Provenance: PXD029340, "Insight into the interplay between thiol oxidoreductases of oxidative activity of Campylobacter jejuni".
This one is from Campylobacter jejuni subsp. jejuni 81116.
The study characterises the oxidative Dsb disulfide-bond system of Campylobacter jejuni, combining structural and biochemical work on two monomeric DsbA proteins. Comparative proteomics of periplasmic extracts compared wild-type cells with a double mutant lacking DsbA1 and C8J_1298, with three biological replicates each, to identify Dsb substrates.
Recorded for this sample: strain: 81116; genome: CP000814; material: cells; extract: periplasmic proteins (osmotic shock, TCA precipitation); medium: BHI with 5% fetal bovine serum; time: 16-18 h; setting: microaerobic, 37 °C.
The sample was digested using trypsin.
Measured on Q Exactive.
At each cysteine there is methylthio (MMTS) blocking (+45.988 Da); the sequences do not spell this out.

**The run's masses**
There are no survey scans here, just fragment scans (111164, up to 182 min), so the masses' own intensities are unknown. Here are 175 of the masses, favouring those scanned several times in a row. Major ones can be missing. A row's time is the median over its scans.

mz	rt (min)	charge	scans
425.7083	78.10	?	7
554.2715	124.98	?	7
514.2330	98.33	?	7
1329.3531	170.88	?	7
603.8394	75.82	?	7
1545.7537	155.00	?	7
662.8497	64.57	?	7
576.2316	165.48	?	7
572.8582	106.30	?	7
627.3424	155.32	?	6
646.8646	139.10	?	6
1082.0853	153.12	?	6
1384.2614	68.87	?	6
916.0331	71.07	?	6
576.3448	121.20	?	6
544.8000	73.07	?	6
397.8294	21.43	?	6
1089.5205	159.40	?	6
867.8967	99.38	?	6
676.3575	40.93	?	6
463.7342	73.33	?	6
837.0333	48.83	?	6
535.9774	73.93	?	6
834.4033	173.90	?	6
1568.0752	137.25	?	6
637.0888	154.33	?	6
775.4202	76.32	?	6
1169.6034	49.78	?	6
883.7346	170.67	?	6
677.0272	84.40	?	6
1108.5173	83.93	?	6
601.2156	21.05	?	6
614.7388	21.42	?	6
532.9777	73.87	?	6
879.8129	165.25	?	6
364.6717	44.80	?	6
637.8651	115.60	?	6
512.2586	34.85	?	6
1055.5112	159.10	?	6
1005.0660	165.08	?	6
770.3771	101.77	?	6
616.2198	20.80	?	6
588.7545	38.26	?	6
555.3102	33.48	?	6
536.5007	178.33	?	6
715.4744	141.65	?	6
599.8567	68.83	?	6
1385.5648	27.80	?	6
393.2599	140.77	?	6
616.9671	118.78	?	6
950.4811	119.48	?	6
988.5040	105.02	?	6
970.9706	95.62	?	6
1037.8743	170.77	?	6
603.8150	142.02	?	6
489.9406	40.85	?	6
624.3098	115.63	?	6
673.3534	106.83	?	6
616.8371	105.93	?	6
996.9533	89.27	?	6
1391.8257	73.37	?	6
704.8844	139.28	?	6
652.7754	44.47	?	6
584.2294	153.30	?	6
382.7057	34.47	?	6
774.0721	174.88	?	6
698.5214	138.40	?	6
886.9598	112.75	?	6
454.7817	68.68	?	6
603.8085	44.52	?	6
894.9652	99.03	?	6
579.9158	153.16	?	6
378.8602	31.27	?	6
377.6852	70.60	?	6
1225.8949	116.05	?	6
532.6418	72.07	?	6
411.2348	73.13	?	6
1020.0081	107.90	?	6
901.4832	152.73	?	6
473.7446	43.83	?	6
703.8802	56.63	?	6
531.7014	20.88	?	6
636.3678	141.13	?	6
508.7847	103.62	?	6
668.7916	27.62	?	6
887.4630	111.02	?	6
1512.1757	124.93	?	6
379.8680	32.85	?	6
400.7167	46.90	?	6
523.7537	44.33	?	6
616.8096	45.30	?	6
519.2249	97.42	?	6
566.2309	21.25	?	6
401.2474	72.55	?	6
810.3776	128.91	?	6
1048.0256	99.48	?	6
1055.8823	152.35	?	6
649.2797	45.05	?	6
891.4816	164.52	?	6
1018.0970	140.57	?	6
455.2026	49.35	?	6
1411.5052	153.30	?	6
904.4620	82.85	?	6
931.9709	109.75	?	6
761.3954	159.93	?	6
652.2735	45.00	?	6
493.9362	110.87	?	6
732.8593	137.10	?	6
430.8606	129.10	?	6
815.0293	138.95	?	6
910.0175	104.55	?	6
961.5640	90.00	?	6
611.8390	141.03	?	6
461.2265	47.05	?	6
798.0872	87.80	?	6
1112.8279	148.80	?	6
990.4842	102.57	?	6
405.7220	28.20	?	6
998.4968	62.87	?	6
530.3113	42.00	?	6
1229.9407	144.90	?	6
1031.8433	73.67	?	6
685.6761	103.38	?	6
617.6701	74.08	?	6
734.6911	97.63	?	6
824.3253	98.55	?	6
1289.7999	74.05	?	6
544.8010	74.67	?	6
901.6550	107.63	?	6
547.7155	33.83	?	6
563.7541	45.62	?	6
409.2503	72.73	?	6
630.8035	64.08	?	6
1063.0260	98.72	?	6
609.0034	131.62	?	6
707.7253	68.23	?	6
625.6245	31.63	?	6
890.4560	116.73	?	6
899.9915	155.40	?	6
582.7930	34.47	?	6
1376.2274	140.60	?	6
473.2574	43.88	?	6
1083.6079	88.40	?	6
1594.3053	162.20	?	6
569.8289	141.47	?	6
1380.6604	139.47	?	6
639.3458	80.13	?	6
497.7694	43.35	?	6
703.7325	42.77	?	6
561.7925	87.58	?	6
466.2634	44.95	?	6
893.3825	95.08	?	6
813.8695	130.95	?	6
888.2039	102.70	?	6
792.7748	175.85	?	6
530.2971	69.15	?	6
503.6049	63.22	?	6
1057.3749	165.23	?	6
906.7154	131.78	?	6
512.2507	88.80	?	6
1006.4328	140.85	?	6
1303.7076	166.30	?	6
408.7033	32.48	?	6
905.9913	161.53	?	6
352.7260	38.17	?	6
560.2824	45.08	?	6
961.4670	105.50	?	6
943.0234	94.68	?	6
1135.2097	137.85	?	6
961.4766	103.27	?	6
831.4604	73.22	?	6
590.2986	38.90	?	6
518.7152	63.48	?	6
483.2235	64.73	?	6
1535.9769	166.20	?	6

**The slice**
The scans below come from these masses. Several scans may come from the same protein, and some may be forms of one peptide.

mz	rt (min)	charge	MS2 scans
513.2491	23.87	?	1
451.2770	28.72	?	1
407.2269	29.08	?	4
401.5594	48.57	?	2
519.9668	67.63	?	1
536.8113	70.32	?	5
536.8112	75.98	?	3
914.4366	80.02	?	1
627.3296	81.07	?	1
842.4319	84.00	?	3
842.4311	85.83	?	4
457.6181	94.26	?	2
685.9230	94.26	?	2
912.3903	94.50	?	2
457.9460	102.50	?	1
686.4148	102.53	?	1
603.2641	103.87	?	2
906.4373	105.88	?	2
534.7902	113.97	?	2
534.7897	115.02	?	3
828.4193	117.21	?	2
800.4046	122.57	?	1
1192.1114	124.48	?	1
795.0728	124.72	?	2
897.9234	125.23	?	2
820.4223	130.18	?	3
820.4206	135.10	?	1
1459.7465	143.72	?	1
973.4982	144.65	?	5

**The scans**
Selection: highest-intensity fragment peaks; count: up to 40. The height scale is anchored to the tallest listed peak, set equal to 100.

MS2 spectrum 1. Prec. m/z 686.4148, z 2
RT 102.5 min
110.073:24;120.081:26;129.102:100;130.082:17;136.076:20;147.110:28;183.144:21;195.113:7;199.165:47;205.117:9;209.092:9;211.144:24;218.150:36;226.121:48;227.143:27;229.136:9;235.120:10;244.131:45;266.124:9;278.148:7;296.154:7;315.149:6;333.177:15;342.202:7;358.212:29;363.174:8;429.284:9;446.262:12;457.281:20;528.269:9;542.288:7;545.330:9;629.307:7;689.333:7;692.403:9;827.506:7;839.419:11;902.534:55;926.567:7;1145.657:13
Assignment: LLDKPLFVIDAK
P(correct): 99%
Source protein: Tungstate-binding protein TupA (tupA, Q0P885) (or a close relative)
Fragment matches:
120.08,F immonium
129.10,y1-H2O+
218.15,y2+
333.18,y3+
342.20,b3+
358.21,PLF internal
446.26,y4+
457.28,PLFV internal
545.33,y5+
692.40,y6+
827.51,b7+
902.53,y8+
926.57,b8+
1145.66,y10+

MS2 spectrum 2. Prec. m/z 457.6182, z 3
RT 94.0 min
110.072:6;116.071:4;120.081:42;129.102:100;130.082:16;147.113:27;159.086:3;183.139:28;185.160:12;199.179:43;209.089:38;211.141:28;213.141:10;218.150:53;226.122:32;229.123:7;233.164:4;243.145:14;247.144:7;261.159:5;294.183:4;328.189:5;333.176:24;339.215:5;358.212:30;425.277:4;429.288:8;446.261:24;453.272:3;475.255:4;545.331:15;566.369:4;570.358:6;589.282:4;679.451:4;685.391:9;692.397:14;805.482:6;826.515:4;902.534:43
Assignment: LLNKPLFVIDAK
P(correct): 99%
Source protein: Tungstate-binding protein TupA (tupA, Q0P885)
Fragment matches:
120.08,F immonium
129.10,y1-H2O+
147.11,y1+
199.18,a2+
218.15,y2+
233.16,LF-CO internal
243.15,NK internal
247.14,FV internal
261.16,LF internal
328.19,VID internal
333.18,y3+
358.21,PLF internal
446.26,y4+
475.26,FVID internal
545.33,y5+
566.37,b5+
679.45,b6+
685.39,PLFVID internal
692.40,y6+
805.48,y7+
826.52,b7+
902.53,y8+

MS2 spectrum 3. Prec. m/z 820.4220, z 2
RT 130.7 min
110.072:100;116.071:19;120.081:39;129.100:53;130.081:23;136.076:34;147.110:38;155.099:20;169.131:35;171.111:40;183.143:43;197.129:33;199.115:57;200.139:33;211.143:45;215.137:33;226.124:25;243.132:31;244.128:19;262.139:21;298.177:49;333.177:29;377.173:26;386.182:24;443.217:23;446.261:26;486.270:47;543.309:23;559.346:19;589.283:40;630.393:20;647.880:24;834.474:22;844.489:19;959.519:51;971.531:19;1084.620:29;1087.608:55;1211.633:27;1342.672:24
Assignment: TPVMYNDFIIIADK
P(correct): 99%
Source protein: Tungstate-binding protein TupA (tupA, Q0P885)
Fragment matches:
120.08,F immonium
136.08,Y immonium
147.11,y1+
171.11,a2+
244.13,y2-H2O+
262.14,y2+
298.18,b3+
333.18,y3+
446.26,y4+
559.35,y5+
1211.63,y10+
1342.67,y11+

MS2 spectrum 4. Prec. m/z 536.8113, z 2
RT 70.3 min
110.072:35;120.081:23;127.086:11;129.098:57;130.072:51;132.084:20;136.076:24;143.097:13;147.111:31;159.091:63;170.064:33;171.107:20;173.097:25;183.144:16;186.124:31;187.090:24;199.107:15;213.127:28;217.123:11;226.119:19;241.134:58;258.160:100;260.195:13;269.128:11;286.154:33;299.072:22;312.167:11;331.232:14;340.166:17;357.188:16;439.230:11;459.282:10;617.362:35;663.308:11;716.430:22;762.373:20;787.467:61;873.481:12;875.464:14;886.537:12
Assignment: WVAVGTGAALK
P(correct): 99%
Source protein: Tungstate-binding protein TupA (tupA, Q0P885)
Fragment matches:
147.11,y1+
159.09,W immonium
258.16,a2+
260.20,y2+
286.15,b2+
331.23,y3+
357.19,b3+
617.36,y7+
716.43,y8+
787.47,y9+
886.54,y10+

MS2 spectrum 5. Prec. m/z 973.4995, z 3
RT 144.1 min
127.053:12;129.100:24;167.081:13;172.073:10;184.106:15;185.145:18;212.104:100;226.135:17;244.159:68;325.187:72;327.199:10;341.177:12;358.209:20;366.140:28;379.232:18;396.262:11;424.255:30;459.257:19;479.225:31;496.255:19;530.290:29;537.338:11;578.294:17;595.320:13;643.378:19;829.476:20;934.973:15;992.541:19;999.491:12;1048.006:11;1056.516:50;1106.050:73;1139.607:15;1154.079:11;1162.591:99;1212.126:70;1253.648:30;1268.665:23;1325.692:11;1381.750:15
Assignment: GNPNLVIVNEGDDSLKNFYSVIATNPK
P(correct): 99%
Source protein: a variant or close relative of Tungstate-binding protein TupA (tupA, Q0P885)
Fragment matches:
172.07,b2+
212.10,NP internal
325.19,PNL internal
341.18,y3-NH3+
358.21,y3+
366.14,b4-NH3+
424.26,PNLV internal
459.26,y4+
479.23,b5-NH3+
496.26,b5+
530.29,y5+
537.34,PNLVI internal
578.29,b6-NH3+
595.32,b6+
643.38,y6+
829.48,y8+
934.97,y17++
992.54,y9+
999.49,y18++
1048.01,y19-NH3++
1056.52,y19++
1106.05,y20++
1139.61,y10+
1154.08,y21-NH3++
1162.59,y21++
1212.13,y22++
1253.65,y11+
1268.67,y23++
1325.69,y24++
1381.75,y12+

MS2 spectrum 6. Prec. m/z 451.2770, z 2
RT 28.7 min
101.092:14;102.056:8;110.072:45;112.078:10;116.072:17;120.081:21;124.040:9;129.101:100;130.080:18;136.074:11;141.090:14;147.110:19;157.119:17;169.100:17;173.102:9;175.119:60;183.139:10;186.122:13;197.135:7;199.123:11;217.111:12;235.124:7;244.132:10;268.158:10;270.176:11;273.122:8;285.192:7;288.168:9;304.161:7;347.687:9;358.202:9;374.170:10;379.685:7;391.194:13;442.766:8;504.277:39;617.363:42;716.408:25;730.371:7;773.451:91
Assignment: KGVILTDR
P(correct): 99%
Source protein: Tungstate-binding protein TupA (tupA, Q0P885)
Fragment matches:
175.12,y1+
186.12,b2+
244.13,y4-NH3++
273.12,y2-NH3+
285.19,b3+
374.17,y3-NH3+
391.19,y3+
442.77,precursor-NH3++
504.28,y4+
617.36,y5+
773.45,y7+

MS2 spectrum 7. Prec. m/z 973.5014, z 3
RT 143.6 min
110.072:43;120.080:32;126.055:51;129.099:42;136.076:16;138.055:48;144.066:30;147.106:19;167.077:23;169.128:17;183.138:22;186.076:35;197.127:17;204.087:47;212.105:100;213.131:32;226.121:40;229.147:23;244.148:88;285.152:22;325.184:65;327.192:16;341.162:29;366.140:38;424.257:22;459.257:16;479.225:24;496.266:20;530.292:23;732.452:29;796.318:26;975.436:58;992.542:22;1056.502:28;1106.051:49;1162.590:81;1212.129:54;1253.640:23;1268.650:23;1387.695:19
Same precursor as scan 5. Recurring here: that scan's y5+, y9+, y11+, y19++, y20++, y21++, y22++ and y23++.
Assignment: GNPNLVIVNEGDDSLKNFYSVIATNPK
P(correct): 90%
Source protein: a variant or close relative of Tungstate-binding protein TupA (tupA, Q0P885)
Fragment matches:
120.08,F immonium
136.08,Y immonium
325.18,PNL internal
366.14,b4-NH3+
424.26,PNLV internal
459.26,y4+
479.23,b5-NH3+
530.29,y5+
992.54,y9+
1056.50,y19++
1106.05,y20++
1162.59,y21++
1212.13,y22++
1253.64,y11+
1268.65,y23++

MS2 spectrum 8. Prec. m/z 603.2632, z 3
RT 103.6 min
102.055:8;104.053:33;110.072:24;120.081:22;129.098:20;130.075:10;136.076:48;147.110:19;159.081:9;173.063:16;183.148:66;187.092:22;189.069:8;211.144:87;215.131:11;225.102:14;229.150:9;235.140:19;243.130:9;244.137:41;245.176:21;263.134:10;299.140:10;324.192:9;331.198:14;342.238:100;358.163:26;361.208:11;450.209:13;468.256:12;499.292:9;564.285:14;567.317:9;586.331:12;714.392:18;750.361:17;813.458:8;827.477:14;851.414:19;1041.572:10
Assignment: MGEDCNADVLFVHSPK
P(correct): 90%
Source protein: Tungstate-binding protein TupA (tupA, Q0P885)
Fragment matches:
102.06,E immonium
104.05,M immonium
110.07,H immonium
120.08,F immonium
189.07,b2+
331.20,y3+
468.26,y4+
714.39,y6+
827.48,y7+
1041.57,y9+

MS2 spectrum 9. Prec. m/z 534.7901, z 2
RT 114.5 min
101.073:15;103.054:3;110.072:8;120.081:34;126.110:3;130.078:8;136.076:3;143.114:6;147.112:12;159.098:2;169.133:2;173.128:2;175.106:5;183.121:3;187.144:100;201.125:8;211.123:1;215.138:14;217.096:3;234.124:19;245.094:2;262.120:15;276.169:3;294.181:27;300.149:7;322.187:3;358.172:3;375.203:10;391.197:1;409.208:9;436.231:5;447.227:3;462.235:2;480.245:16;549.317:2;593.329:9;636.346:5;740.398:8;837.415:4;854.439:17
Assignment: TLNFIADFK
P(correct): 99%
Source protein: Tungstate-binding protein TupA (tupA, Q0P885)
Fragment matches:
120.08,F immonium
147.11,y1+
187.14,a2+
215.14,b2+
234.12,NF-CO internal
262.12,NF internal
276.17,y2-H2O+
294.18,y2+
375.20,LNF internal
391.20,y3-H2O+
409.21,y3+
447.23,FIAD internal
462.24,y4-H2O+
480.25,y4+
593.33,y5+
740.40,y6+
837.42,y7-NH3+
854.44,y7+

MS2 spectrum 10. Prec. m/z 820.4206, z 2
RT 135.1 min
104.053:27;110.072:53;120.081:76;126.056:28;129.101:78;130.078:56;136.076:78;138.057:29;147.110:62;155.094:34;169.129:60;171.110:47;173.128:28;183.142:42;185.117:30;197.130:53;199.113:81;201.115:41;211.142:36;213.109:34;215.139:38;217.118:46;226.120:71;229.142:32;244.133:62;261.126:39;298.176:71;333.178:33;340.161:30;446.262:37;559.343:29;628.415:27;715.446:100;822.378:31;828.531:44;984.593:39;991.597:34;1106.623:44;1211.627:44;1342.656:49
Same precursor as scan 3, but 4 min later. Recurring here: scan 3's b3+, y1+, y3+, y4+, y5+, y10+ and y11+.
Assignment: TPVMYNDFIIIADK
P(correct): 90%
Source protein: Tungstate-binding protein TupA (tupA, Q0P885)
Fragment matches:
104.05,M immonium
120.08,F immonium
129.10,y1-H2O+
136.08,Y immonium
147.11,y1+
171.11,a2+
244.13,y2-H2O+
298.18,b3+
333.18,y3+
446.26,y4+
559.34,y5+
1211.63,y10+
1342.66,y11+

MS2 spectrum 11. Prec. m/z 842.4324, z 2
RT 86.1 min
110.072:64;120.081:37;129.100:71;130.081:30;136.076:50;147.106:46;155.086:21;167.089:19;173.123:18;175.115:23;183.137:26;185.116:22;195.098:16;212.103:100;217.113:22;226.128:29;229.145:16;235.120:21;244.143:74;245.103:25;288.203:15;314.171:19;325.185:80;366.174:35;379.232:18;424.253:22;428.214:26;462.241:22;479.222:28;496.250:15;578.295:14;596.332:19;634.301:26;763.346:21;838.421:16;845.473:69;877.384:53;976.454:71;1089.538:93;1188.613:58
Assignment: GNPNLVIVNEGDDSLK
P(correct): 90%
Source protein: a variant or close relative of Tungstate-binding protein TupA (tupA, Q0P885)
Fragment matches:
325.19,PNL internal
424.25,PNLV internal
479.22,b5-NH3+
496.25,b5+
578.30,b6-NH3+
634.30,y6+
763.35,y7+
877.38,y8+
976.45,y9+
1089.54,y10+
1188.61,y11+

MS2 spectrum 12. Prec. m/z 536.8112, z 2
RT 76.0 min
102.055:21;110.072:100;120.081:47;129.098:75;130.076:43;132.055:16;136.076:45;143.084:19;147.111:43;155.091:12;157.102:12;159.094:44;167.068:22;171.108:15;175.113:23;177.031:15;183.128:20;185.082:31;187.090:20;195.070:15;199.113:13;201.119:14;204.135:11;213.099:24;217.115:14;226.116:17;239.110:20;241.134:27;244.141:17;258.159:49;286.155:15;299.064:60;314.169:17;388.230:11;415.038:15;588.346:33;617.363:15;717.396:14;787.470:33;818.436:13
The same precursor as scan 4, but 6 min later. The peaks in common include scan 4's b2+, y1+, y7+ and y9+.
Assignment: WVAVGTGAALK
P(correct): 90%
Source protein: Tungstate-binding protein TupA (tupA, Q0P885)
Fragment matches:
147.11,y1+
159.09,W immonium
258.16,a2+
286.16,b2+
617.36,y7+
787.47,y9+

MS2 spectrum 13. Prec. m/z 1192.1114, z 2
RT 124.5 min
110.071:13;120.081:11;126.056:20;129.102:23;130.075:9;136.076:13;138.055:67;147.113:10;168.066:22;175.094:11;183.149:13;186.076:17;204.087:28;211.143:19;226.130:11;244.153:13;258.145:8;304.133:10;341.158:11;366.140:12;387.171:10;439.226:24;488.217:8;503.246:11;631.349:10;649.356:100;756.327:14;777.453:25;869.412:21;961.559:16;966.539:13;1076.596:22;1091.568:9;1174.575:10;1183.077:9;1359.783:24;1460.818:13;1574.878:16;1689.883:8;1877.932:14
Assignment: MATTTSTDNTGLLDALKPLYEK
P(correct): 99%
Source protein: Tungstate-binding protein TupA (tupA, Q0P885)
Fragment matches:
129.10,y1-H2O+
136.08,Y immonium
147.11,y1+
183.15,PL-CO internal
211.14,PL internal
258.15,y2-H2O+
304.13,b3+
387.17,b4-H2O+
439.23,y3+
488.22,b5-H2O+
503.25,PLYE internal
631.35,y5-H2O+
649.36,y5+
777.45,y6+
961.56,y8+
1076.60,y9+
1359.78,y12+
1460.82,y13+
1574.88,y14+
1689.88,y15+

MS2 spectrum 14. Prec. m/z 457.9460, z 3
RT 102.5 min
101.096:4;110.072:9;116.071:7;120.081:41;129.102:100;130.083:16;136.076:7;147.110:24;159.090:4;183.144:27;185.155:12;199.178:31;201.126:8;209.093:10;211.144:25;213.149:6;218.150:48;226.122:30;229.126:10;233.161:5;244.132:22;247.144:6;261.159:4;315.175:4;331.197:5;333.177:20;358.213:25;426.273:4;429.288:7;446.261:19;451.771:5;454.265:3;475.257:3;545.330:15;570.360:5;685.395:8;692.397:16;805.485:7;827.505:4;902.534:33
Same neutral mass as scan 1, at another charge and at about the same time. Shared peaks include scan 1's b7+, y2+, y3+, y4+, y5+, y6+ and y8+.
Assignment: LLDKPLFVIDAK
P(correct): 99%
Source protein: Tungstate-binding protein TupA (tupA, Q0P885) (or a close relative)
Fragment matches:
120.08,F immonium
129.10,y1-H2O+
147.11,y1+
199.18,a2+
211.14,PL internal
218.15,y2+
247.14,FV internal
261.16,LF internal
333.18,y3+
358.21,PLF internal
446.26,y4+
451.77,y8++
454.27,LDKP internal
475.26,FVID internal
545.33,y5+
685.40,PLFVID internal
692.40,y6+
805.49,y7+
827.51,b7+
902.53,y8+

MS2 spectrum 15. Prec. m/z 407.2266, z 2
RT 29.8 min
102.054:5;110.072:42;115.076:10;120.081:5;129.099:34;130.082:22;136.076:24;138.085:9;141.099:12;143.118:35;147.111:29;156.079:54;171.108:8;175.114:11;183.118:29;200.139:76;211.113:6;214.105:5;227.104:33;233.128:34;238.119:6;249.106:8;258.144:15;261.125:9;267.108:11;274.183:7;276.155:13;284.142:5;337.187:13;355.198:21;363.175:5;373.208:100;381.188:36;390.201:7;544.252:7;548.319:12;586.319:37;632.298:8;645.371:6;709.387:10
Assignment: NLGGVPEK
P(correct): 80%
Source protein: Tungstate-binding protein TupA (tupA, Q0P885), if the peptide is right
Fragment matches:
102.05,E immonium
147.11,y1+
200.14,a2+
258.14,y2-H2O+
276.16,y2+
355.20,y3-H2O+
373.21,y3+
586.32,y6+

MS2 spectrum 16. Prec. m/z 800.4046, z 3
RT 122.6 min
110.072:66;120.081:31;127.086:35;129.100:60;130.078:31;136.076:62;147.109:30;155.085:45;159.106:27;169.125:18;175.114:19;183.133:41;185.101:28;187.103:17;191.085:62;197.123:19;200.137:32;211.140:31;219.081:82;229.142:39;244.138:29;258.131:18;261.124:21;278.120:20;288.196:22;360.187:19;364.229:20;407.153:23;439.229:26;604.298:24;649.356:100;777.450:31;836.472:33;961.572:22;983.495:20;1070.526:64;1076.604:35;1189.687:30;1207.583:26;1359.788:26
Relative to scan 13, this peptide measures about 15.98 Da heavier. The peaks in common include that scan's y5+, y6+, y8+, y9+ and y12+.
Assignment: M(+15.99)ATTTSTDNTGLLDALKPLYEK
P(correct): 90%
Source protein: Tungstate-binding protein TupA (tupA, Q0P885)
Fragment matches:
136.08,Y immonium
191.09,a2+
219.08,b2+
649.36,y5+
777.45,y6+
961.57,y8+
1076.60,y9+
1189.69,y10+
1359.79,y12+

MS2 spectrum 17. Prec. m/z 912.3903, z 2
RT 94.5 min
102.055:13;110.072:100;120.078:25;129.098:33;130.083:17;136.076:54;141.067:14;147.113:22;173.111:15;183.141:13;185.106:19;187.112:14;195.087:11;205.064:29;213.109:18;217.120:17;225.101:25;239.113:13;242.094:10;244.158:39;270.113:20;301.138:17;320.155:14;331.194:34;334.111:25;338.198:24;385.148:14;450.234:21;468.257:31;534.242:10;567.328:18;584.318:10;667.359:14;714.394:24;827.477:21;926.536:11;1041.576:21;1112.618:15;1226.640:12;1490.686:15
Against scan 8, the neutral mass is about 16.00 Da heavier. Shared peaks include scan 8's y3+, y4+, y6+, y7+ and y9+. Moved by the same mass: that scan's b2+ to 205.06.
Assignment: M(+15.99)GEDCNADVLFVHSPK
P(correct): 99%
Source protein: Tungstate-binding protein TupA (tupA, Q0P885)
Fragment matches:
102.06,E immonium
110.07,H immonium
141.07,b2-CH4SO+
147.11,y1+
205.06,b2+
331.19,y3+
334.11,b3+
468.26,y4+
567.33,y5+
714.39,y6+
827.48,y7+
926.54,y8+
1041.58,y9+
1112.62,y10+
1226.64,y11+
1490.69,y13+

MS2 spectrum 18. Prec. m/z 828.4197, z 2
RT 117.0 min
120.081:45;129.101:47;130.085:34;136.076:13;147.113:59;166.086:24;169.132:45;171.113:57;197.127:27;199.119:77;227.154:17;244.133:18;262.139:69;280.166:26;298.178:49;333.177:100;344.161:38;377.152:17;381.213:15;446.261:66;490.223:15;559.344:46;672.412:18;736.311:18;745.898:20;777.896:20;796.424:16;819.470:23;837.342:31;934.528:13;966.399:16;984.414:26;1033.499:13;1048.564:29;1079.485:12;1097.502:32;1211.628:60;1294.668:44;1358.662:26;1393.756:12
Compared with scan 3, the neutral mass is about 16.00 Da heavier. Recurring here: scan 3's b3+, y1+, y2+, y3+, y4+, y5+ and y10+. Shifted by that mass: scan 3's y11+ to 1358.66.
Assignment: TPVM(+15.99)YNDFIIIADK
P(correct): 99%
Source protein: Tungstate-binding protein TupA (tupA, Q0P885)
Fragment matches:
120.08,F immonium
129.10,y1-H2O+
130.09,y1-NH3+
136.08,Y immonium
147.11,y1+
169.13,PV-CO internal
171.11,a2+
197.13,PV internal
244.13,y2-H2O+
262.14,y2+
280.17,b3-H2O+
298.18,b3+
333.18,y3+
344.16,PVM(+15.99) internal
381.21,b4-CH4SO+
446.26,y4+
559.34,y5+
745.90,y13-CH4SO++
777.90,y13++
796.42,precursor-CH4SO++
837.34,b7+
934.53,y8+
966.40,b8-H2O+
984.41,b8+
1033.50,b9-CH4SO+
1048.56,y9+
1079.49,b9-H2O+
1097.50,b9+
1211.63,y10+
1294.67,y11-CH4SO+
1358.66,y11+

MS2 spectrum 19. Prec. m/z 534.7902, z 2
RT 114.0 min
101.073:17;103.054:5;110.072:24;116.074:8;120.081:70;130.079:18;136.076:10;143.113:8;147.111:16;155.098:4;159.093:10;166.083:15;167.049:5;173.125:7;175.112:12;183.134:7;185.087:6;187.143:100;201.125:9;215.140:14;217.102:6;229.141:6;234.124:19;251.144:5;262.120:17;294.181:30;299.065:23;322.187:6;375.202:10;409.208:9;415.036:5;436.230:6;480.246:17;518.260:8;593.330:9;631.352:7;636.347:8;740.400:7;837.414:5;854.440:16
The same precursor as scan 9. Shared peaks include that scan's b2+, y1+, y2+, y3+, y4+, y5+, y6+ and y7+.
Assignment: TLNFIADFK
P(correct): 99%
Source protein: Tungstate-binding protein TupA (tupA, Q0P885)
Fragment matches:
120.08,F immonium
147.11,y1+
187.14,a2+
215.14,b2+
234.12,NF-CO internal
262.12,NF internal
294.18,y2+
375.20,LNF internal
409.21,y3+
480.25,y4+
593.33,y5+
740.40,y6+
837.41,y7-NH3+
854.44,y7+

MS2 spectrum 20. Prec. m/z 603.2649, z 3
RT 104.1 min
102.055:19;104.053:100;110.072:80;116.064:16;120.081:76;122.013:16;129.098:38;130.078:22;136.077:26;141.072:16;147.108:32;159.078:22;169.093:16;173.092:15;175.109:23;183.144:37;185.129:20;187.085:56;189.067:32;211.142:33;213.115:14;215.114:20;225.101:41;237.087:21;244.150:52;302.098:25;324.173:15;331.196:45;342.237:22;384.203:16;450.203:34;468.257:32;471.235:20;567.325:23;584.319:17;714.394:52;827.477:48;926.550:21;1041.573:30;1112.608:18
Same precursor as scan 8. Recurring here: scan 8's b2+, y3+, y4+, y6+, y7+ and y9+.
Assignment: MGEDCNADVLFVHSPK
P(correct): 99%
Source protein: Tungstate-binding protein TupA (tupA, Q0P885)
Fragment matches:
102.06,E immonium
104.05,M immonium
110.07,H immonium
120.08,F immonium
189.07,b2+
302.10,GED internal
331.20,y3+
384.20,FVH internal
468.26,y4+
471.24,FVHS internal
567.33,y5+
714.39,y6+
827.48,y7+
926.55,y8+
1041.57,y9+
1112.61,y10+

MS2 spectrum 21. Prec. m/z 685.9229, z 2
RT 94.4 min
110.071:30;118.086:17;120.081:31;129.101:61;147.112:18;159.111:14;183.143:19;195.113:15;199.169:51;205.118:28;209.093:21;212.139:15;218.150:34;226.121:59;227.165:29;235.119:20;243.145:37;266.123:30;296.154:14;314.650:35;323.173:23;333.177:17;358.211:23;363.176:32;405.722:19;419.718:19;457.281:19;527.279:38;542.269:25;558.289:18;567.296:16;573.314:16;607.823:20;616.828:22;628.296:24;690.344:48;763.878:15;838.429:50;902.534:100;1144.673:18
The same neutral mass as scan 2, at another charge and at about the same time. Recurring here: scan 2's y1+, y2+, y3+ and y8+.
Assignment: LLNKPLFVIDAK
P(correct): 65%
Close rivals: LLNKPLFIVDAK, probability 25%
More than one peptide fits the precursor and some of the fragments.
Source protein: Tungstate-binding protein TupA (tupA, Q0P885), if the peptide is right
Fragment matches under the best match:
120.08,F immonium
129.10,y1-H2O+
147.11,y1+
218.15,y2+
333.18,y3+
902.53,y8+
1144.67,y10+

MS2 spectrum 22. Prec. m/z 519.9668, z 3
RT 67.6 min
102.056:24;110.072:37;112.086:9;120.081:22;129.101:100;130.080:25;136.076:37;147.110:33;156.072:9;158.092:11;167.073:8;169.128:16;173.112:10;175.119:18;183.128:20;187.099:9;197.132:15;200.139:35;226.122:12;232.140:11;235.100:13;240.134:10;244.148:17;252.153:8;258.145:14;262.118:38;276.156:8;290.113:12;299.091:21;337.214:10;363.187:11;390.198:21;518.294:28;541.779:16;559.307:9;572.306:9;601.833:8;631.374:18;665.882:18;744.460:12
Assignment: NLKESLELIKNEK
P(correct): 99%
Source protein: Tungstate-binding protein TupA (tupA, Q0P885)
Fragment matches:
102.06,E immonium
129.10,y1-H2O+
147.11,y1+
200.14,a2+
258.15,y2-H2O+
276.16,y2+
390.20,y3+
518.29,y4+
572.31,b5+
601.83,y10++
631.37,y5+
665.88,y11++
744.46,y6+

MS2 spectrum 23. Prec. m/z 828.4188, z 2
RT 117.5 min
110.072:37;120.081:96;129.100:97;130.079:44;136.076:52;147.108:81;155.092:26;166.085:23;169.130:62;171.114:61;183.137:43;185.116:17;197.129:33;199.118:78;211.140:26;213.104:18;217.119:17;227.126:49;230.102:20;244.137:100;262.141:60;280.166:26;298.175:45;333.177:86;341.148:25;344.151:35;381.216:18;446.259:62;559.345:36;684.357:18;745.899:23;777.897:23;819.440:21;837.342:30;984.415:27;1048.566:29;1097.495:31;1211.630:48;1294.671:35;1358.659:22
The same precursor as scan 18. Shared peaks include scan 18's y2+, y3+, y4+, y5+, y9+, y10+, y11+ and y13++.
Assignment: TPVM(+15.99)YNDFIIIADK
P(correct): 99%
Source protein: Tungstate-binding protein TupA (tupA, Q0P885)
Fragment matches:
120.08,F immonium
136.08,Y immonium
171.11,a2+
197.13,PV internal
262.14,y2+
280.17,b3-H2O+
298.18,b3+
333.18,y3+
381.22,b4-CH4SO+
446.26,y4+
559.35,y5+
745.90,y13-CH4SO++
777.90,y13++
837.34,b7+
984.42,b8+
1048.57,y9+
1097.50,b9+
1211.63,y10+
1294.67,y11-CH4SO+
1358.66,y11+

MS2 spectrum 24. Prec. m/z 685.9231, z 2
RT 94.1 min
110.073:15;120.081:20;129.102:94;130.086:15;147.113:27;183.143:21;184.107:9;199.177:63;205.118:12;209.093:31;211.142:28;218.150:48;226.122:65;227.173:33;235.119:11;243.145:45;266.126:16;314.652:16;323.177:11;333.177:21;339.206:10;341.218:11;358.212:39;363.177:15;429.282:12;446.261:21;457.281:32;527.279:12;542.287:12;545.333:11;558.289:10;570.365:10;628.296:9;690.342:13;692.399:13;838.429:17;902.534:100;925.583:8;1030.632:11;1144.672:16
The same neutral mass as scan 2, in a different charge state and at about the same time. The peaks in common include that scan's y1+, y2+, y3+, y4+, y5+, y6+ and y8+.
Assignment: LLNKPLFVIDAK
P(correct): 99%
Source protein: Tungstate-binding protein TupA (tupA, Q0P885)
Fragment matches:
120.08,F immonium
129.10,y1-H2O+
130.09,y1-NH3+
147.11,y1+
211.14,PL internal
218.15,y2+
227.17,b2+
243.15,NK internal
333.18,y3+
341.22,b3+
358.21,PLF internal
446.26,y4+
457.28,PLFV internal
545.33,y5+
570.37,PLFVI internal
692.40,y6+
902.53,y8+
925.58,b8+
1030.63,y9+
1144.67,y10+

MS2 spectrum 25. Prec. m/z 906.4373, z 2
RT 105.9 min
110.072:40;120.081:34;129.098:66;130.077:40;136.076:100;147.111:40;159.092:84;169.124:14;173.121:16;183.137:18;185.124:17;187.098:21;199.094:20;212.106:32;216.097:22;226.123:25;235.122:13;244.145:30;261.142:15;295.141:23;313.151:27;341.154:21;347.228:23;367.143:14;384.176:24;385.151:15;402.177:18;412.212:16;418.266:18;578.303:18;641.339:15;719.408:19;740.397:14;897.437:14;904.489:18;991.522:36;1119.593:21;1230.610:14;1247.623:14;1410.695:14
Assignment: QSWYQQSGQGMLASIK
P(correct): 99%
Source protein: Tungstate-binding protein TupA (tupA, Q0P885)
Fragment matches:
136.08,Y immonium
147.11,y1+
159.09,W immonium
216.10,b2+
347.23,y3+
385.15,b3-NH3+
402.18,b3+
418.27,y4+
719.41,y7+
897.44,precursor-H2O++
904.49,y9+
991.52,y10+
1119.59,y11+
1230.61,y12-NH3+
1247.62,y12+
1410.70,y13+

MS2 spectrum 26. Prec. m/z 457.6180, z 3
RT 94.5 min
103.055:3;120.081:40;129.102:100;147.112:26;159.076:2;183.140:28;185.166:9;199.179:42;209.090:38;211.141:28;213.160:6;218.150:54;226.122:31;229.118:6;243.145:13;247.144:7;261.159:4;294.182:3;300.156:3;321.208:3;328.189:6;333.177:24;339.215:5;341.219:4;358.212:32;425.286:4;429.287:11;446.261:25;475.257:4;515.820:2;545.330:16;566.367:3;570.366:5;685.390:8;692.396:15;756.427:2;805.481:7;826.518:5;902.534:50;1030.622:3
The same neutral mass as scan 24, in a different charge state and at about the same time. Recurring here: that scan's y1+, y2+, y3+, y4+, y5+, y6+, y8+ and y9+.
Assignment: LLNKPLFVIDAK
P(correct): 99%
Source protein: Tungstate-binding protein TupA (tupA, Q0P885)
Fragment matches:
120.08,F immonium
129.10,y1-H2O+
147.11,y1+
185.17,VI-CO internal
199.18,a2+
213.16,VI internal
218.15,y2+
229.12,ID internal
243.15,NK internal
247.14,FV internal
261.16,LF internal
300.16,IDA internal
328.19,VID internal
333.18,y3+
341.22,b3+
358.21,PLF internal
446.26,y4+
475.26,FVID internal
515.82,y9++
545.33,y5+
566.37,b5+
570.37,PLFVI internal
685.39,PLFVID internal
692.40,y6+
805.48,y7+
826.52,b7+
902.53,y8+
1030.62,y9+

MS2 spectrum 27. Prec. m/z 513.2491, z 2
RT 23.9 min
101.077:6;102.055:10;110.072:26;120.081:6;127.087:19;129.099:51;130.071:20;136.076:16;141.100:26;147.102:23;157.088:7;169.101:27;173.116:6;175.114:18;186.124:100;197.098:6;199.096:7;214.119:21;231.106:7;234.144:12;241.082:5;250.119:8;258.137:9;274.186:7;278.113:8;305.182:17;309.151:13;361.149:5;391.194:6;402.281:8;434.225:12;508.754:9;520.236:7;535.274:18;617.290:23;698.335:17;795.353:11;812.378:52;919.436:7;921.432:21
Assignment: NVNYTEASK
P(correct): 99%
Source protein: Tungstate-binding protein TupA (tupA, Q0P885)
Fragment matches:
102.06,E immonium
136.08,Y immonium
186.12,a2+
214.12,b2+
234.14,y2+
250.12,NY-CO internal
278.11,NY internal
305.18,y3+
434.23,y4+
535.27,y5+
698.34,y6+
795.35,y7-NH3+
812.38,y7+

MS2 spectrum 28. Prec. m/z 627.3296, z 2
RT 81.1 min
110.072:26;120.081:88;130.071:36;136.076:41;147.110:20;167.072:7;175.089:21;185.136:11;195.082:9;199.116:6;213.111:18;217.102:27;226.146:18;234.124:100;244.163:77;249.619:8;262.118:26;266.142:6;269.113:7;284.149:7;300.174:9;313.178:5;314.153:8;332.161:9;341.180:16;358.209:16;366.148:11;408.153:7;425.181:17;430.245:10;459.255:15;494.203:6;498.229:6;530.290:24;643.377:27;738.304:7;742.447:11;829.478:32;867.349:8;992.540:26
Compared with scan 5, the neutral mass is about 1664.83 Da lighter. The peaks in common include that scan's y3+, y4+, y5+, y6+, y8+ and y9+.
Assignment: NFYSVIATNPK
P(correct): 99%
Source protein: Tungstate-binding protein TupA (tupA, Q0P885)
Fragment matches:
120.08,F immonium
136.08,Y immonium
147.11,y1+
234.12,a2+
244.16,y2+
262.12,b2+
341.18,y3-NH3+
358.21,y3+
408.15,b3-NH3+
425.18,b3+
459.26,y4+
494.20,b4-H2O+
530.29,y5+
643.38,y6+
742.45,y7+
829.48,y8+
992.54,y9+

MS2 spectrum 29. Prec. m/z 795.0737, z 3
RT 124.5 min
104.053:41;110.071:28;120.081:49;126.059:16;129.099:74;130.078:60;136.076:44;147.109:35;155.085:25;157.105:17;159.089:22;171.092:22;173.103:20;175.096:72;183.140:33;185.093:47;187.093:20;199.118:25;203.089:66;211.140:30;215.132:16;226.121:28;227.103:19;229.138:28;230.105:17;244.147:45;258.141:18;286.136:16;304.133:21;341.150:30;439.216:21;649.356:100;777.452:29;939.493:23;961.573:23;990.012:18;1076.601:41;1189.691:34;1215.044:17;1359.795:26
Same neutral mass as scan 13, in a different charge state and at about the same time. The peaks in common include scan 13's b3+, y3+, y5+, y6+, y8+, y9+ and y12+.
Assignment: MATTTSTDNTGLLDALKPLYEK
P(correct): 99%
Source protein: Tungstate-binding protein TupA (tupA, Q0P885)
Fragment matches:
104.05,M immonium
136.08,Y immonium
203.09,b2+
258.14,y2-H2O+
304.13,b3+
439.22,y3+
649.36,y5+
777.45,y6+
939.49,y17++
961.57,y8+
990.01,y18++
1076.60,y9+
1189.69,y10+
1359.80,y12+

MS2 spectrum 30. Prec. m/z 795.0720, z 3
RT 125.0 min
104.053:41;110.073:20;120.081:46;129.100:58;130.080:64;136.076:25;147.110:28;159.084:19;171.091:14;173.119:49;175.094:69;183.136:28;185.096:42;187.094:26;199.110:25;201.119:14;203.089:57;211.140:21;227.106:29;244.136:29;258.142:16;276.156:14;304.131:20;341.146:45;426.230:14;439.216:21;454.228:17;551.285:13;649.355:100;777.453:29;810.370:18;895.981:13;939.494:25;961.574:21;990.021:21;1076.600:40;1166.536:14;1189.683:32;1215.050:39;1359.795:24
Same precursor as scan 29. The peaks in common include that scan's y5+, y6+, y8+, y9+, y10+, y12+, y17++ and y18++.
Assignment: MATTTSTDNTGLLDALKPLYEK
P(correct): 99%
Source protein: Tungstate-binding protein TupA (tupA, Q0P885)
Fragment matches:
104.05,M immonium
136.08,Y immonium
147.11,y1+
203.09,b2+
258.14,y2-H2O+
276.16,y2+
304.13,b3+
439.22,y3+
649.36,y5+
777.45,y6+
895.98,y16++
939.49,y17++
961.57,y8+
990.02,y18++
1076.60,y9+
1189.68,y10+
1359.80,y12+

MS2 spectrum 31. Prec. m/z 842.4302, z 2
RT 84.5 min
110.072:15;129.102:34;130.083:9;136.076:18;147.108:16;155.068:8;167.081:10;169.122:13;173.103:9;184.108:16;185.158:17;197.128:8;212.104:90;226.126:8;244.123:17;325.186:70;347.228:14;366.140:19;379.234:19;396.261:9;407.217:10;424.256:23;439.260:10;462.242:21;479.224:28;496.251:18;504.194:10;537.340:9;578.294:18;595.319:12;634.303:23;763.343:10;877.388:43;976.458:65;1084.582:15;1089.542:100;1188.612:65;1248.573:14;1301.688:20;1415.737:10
Same precursor as scan 11, but 2 min earlier. The peaks in common include scan 11's b5+, y6+, y7+, y8+, y9+, y10+ and y11+.
Assignment: GNPNLVIVNEGDDSLK
P(correct): 99%
Source protein: a variant or close relative of Tungstate-binding protein TupA (tupA, Q0P885)
Fragment matches:
129.10,y1-H2O+
184.11,NP-CO internal
212.10,NP internal
325.19,PNL internal
347.23,y3+
366.14,b4-NH3+
424.26,PNLV internal
479.22,b5-NH3+
496.25,b5+
537.34,PNLVI internal
578.29,b6-NH3+
595.32,b6+
634.30,y6+
763.34,y7+
877.39,y8+
976.46,y9+
1089.54,y10+
1188.61,y11+
1301.69,y12+
1415.74,y13+

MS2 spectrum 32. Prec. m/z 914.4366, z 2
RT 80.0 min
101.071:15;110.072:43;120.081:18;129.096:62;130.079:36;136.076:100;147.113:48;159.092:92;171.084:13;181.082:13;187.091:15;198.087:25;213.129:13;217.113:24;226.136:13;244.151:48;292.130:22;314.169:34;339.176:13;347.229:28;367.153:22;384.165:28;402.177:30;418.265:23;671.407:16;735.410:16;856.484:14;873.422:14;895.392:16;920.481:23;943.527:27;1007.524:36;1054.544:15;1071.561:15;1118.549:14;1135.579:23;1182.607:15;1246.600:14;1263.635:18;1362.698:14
Against scan 25, this peptide measures about 16.00 Da heavier. Shared peaks include that scan's b3+, y1+, y3+ and y4+. Shifted by that mass: that scan's y7+ to 735.41, y9+ to 920.48, y10+ to 1007.52, y11+ to 1135.58, y12+ to 1263.64.
Assignment: QSWYQQSGQGM(+15.99)LASIK
P(correct): 99%
Source protein: Tungstate-binding protein TupA (tupA, Q0P885)
Fragment matches:
101.07,a1+
136.08,Y immonium
147.11,y1+
159.09,W immonium
198.09,b2-H2O+
292.13,YQ internal
347.23,y3+
384.17,b3-H2O+
402.18,b3+
418.27,y4+
671.41,y7-CH4SO+
735.41,y7+
856.48,y9-CH4SO+
920.48,y9+
943.53,y10-CH4SO+
1007.52,y10+
1118.55,y11-NH3+
1135.58,y11+
1246.60,y12-NH3+
1263.64,y12+
1362.70,y13-CH4SO+

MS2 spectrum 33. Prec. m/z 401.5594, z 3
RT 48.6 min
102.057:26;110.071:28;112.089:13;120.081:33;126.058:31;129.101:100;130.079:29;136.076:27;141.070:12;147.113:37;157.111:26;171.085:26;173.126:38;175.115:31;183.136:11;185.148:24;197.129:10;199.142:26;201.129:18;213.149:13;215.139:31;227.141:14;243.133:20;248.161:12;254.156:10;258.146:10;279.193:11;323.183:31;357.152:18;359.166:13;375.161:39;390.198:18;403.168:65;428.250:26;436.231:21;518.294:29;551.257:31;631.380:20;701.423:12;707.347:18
Compared with scan 22, the neutral mass is about 355.22 Da lighter. Recurring here: that scan's y1+, y3+, y4+ and y5+.
Assignment: ESLELIKNEK
P(correct): 80%
Source protein: Tungstate-binding protein TupA (tupA, Q0P885), if the peptide is right
Fragment matches:
102.06,a1+
129.10,y1-H2O+
147.11,y1+
258.15,y2-H2O+
390.20,y3+
428.25,y7-H2O++
518.29,y4+
631.38,y5+

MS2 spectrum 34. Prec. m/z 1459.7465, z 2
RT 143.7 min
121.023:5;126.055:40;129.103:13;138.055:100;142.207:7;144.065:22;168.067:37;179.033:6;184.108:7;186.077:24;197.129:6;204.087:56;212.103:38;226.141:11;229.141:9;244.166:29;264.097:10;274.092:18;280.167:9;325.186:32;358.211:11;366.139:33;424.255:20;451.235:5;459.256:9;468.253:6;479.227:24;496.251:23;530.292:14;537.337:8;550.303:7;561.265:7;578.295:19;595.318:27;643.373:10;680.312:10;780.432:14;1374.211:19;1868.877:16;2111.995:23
Same neutral mass as scan 5, in a different charge state and at about the same time. Shared peaks include scan 5's b5+, b6+, y3+, y4+, y5+ and y6+.
Assignment: GNPNLVIVNEGDDSLKNFYSVIATNPK
P(correct): 90%
Source protein: a variant or close relative of Tungstate-binding protein TupA (tupA, Q0P885)
Fragment matches:
129.10,y1-H2O+
244.17,y2+
325.19,PNL internal
358.21,y3+
366.14,b4-NH3+
424.26,PNLV internal
459.26,y4+
468.25,a5+
479.23,b5-NH3+
496.25,b5+
530.29,y5+
537.34,PNLVI internal
578.30,b6-NH3+
595.32,b6+
643.37,y6+
1374.21,y25++
2112.00,y19+

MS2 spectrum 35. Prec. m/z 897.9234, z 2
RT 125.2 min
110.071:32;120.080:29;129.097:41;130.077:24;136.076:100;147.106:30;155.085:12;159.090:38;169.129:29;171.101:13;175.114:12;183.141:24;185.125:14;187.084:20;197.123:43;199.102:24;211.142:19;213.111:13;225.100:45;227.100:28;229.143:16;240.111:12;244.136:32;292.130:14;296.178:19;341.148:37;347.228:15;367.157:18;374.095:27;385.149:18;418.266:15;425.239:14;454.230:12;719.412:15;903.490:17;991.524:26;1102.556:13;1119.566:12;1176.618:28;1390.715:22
Against scan 25, the neutral mass is about 17.03 Da lighter. Recurring here: scan 25's y3+, y4+, y7+ and y10+. Shifted by that mass: scan 25's b3+ to 385.15.
Assignment: (-17.03)-QSWYQQSGQGMLASIK
P(correct): 90%
Source protein: Tungstate-binding protein TupA (tupA, Q0P885)
Fragment matches:
136.08,Y immonium
159.09,W immonium
347.23,y3+
385.15,b3+
418.27,y4+
719.41,y7+
991.52,y10+
1102.56,y11-NH3+

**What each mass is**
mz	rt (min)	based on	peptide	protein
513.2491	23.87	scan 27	NVNYTEASK	tupA
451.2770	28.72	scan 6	KGVILTDR	tupA
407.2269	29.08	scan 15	NLGGVPEK (uncertain)	tupA, if the peptide is right
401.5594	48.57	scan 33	ESLELIKNEK (uncertain)	tupA, if the peptide is right
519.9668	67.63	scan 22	NLKESLELIKNEK	tupA
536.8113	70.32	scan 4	WVAVGTGAALK	tupA
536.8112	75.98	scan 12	WVAVGTGAALK	tupA
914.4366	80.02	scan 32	QSWYQQSGQGM(+15.99)LASIK	tupA
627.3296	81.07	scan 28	NFYSVIATNPK	tupA
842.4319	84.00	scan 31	GNPNLVIVNEGDDSLK	a variant or close relative of tupA
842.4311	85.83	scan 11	GNPNLVIVNEGDDSLK	a variant or close relative of tupA
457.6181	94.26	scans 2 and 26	LLNKPLFVIDAK	tupA
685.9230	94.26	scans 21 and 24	LLNKPLFVIDAK	tupA
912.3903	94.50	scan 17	M(+15.99)GEDCNADVLFVHSPK	tupA
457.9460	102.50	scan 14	LLDKPLFVIDAK	tupA (or a close relative)
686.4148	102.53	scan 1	LLDKPLFVIDAK	tupA (or a close relative)
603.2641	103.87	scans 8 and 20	MGEDCNADVLFVHSPK	tupA
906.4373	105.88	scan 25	QSWYQQSGQGMLASIK	tupA
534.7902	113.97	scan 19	TLNFIADFK	tupA
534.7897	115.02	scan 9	TLNFIADFK	tupA
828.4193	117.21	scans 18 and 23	TPVM(+15.99)YNDFIIIADK	tupA
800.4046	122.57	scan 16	M(+15.99)ATTTSTDNTGLLDALKPLYEK	tupA
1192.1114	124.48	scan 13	MATTTSTDNTGLLDALKPLYEK	tupA
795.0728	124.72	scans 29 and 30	MATTTSTDNTGLLDALKPLYEK	tupA
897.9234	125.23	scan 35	(-17.03)-QSWYQQSGQGMLASIK	tupA
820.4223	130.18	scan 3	TPVMYNDFIIIADK	tupA
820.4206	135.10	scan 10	TPVMYNDFIIIADK	tupA
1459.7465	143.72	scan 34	GNPNLVIVNEGDDSLKNFYSVIATNPK	a variant or close relative of tupA
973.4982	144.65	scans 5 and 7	GNPNLVIVNEGDDSLKNFYSVIATNPK	a variant or close relative of tupA

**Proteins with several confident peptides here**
- Scans 1, 2, 3, 4, 5, 6, 7, 8, 9, 10, 11, 12, 13, 14, 16, 17, 18, 19, 20, 22, 23, 24, 25, 26, 27, 28, 29, 30, 31, 32, 34 and 35: 14 peptides of Tungstate-binding protein TupA (tupA, Q0P885) or of its close relatives. Scans 15, 21 and 33 may belong here too.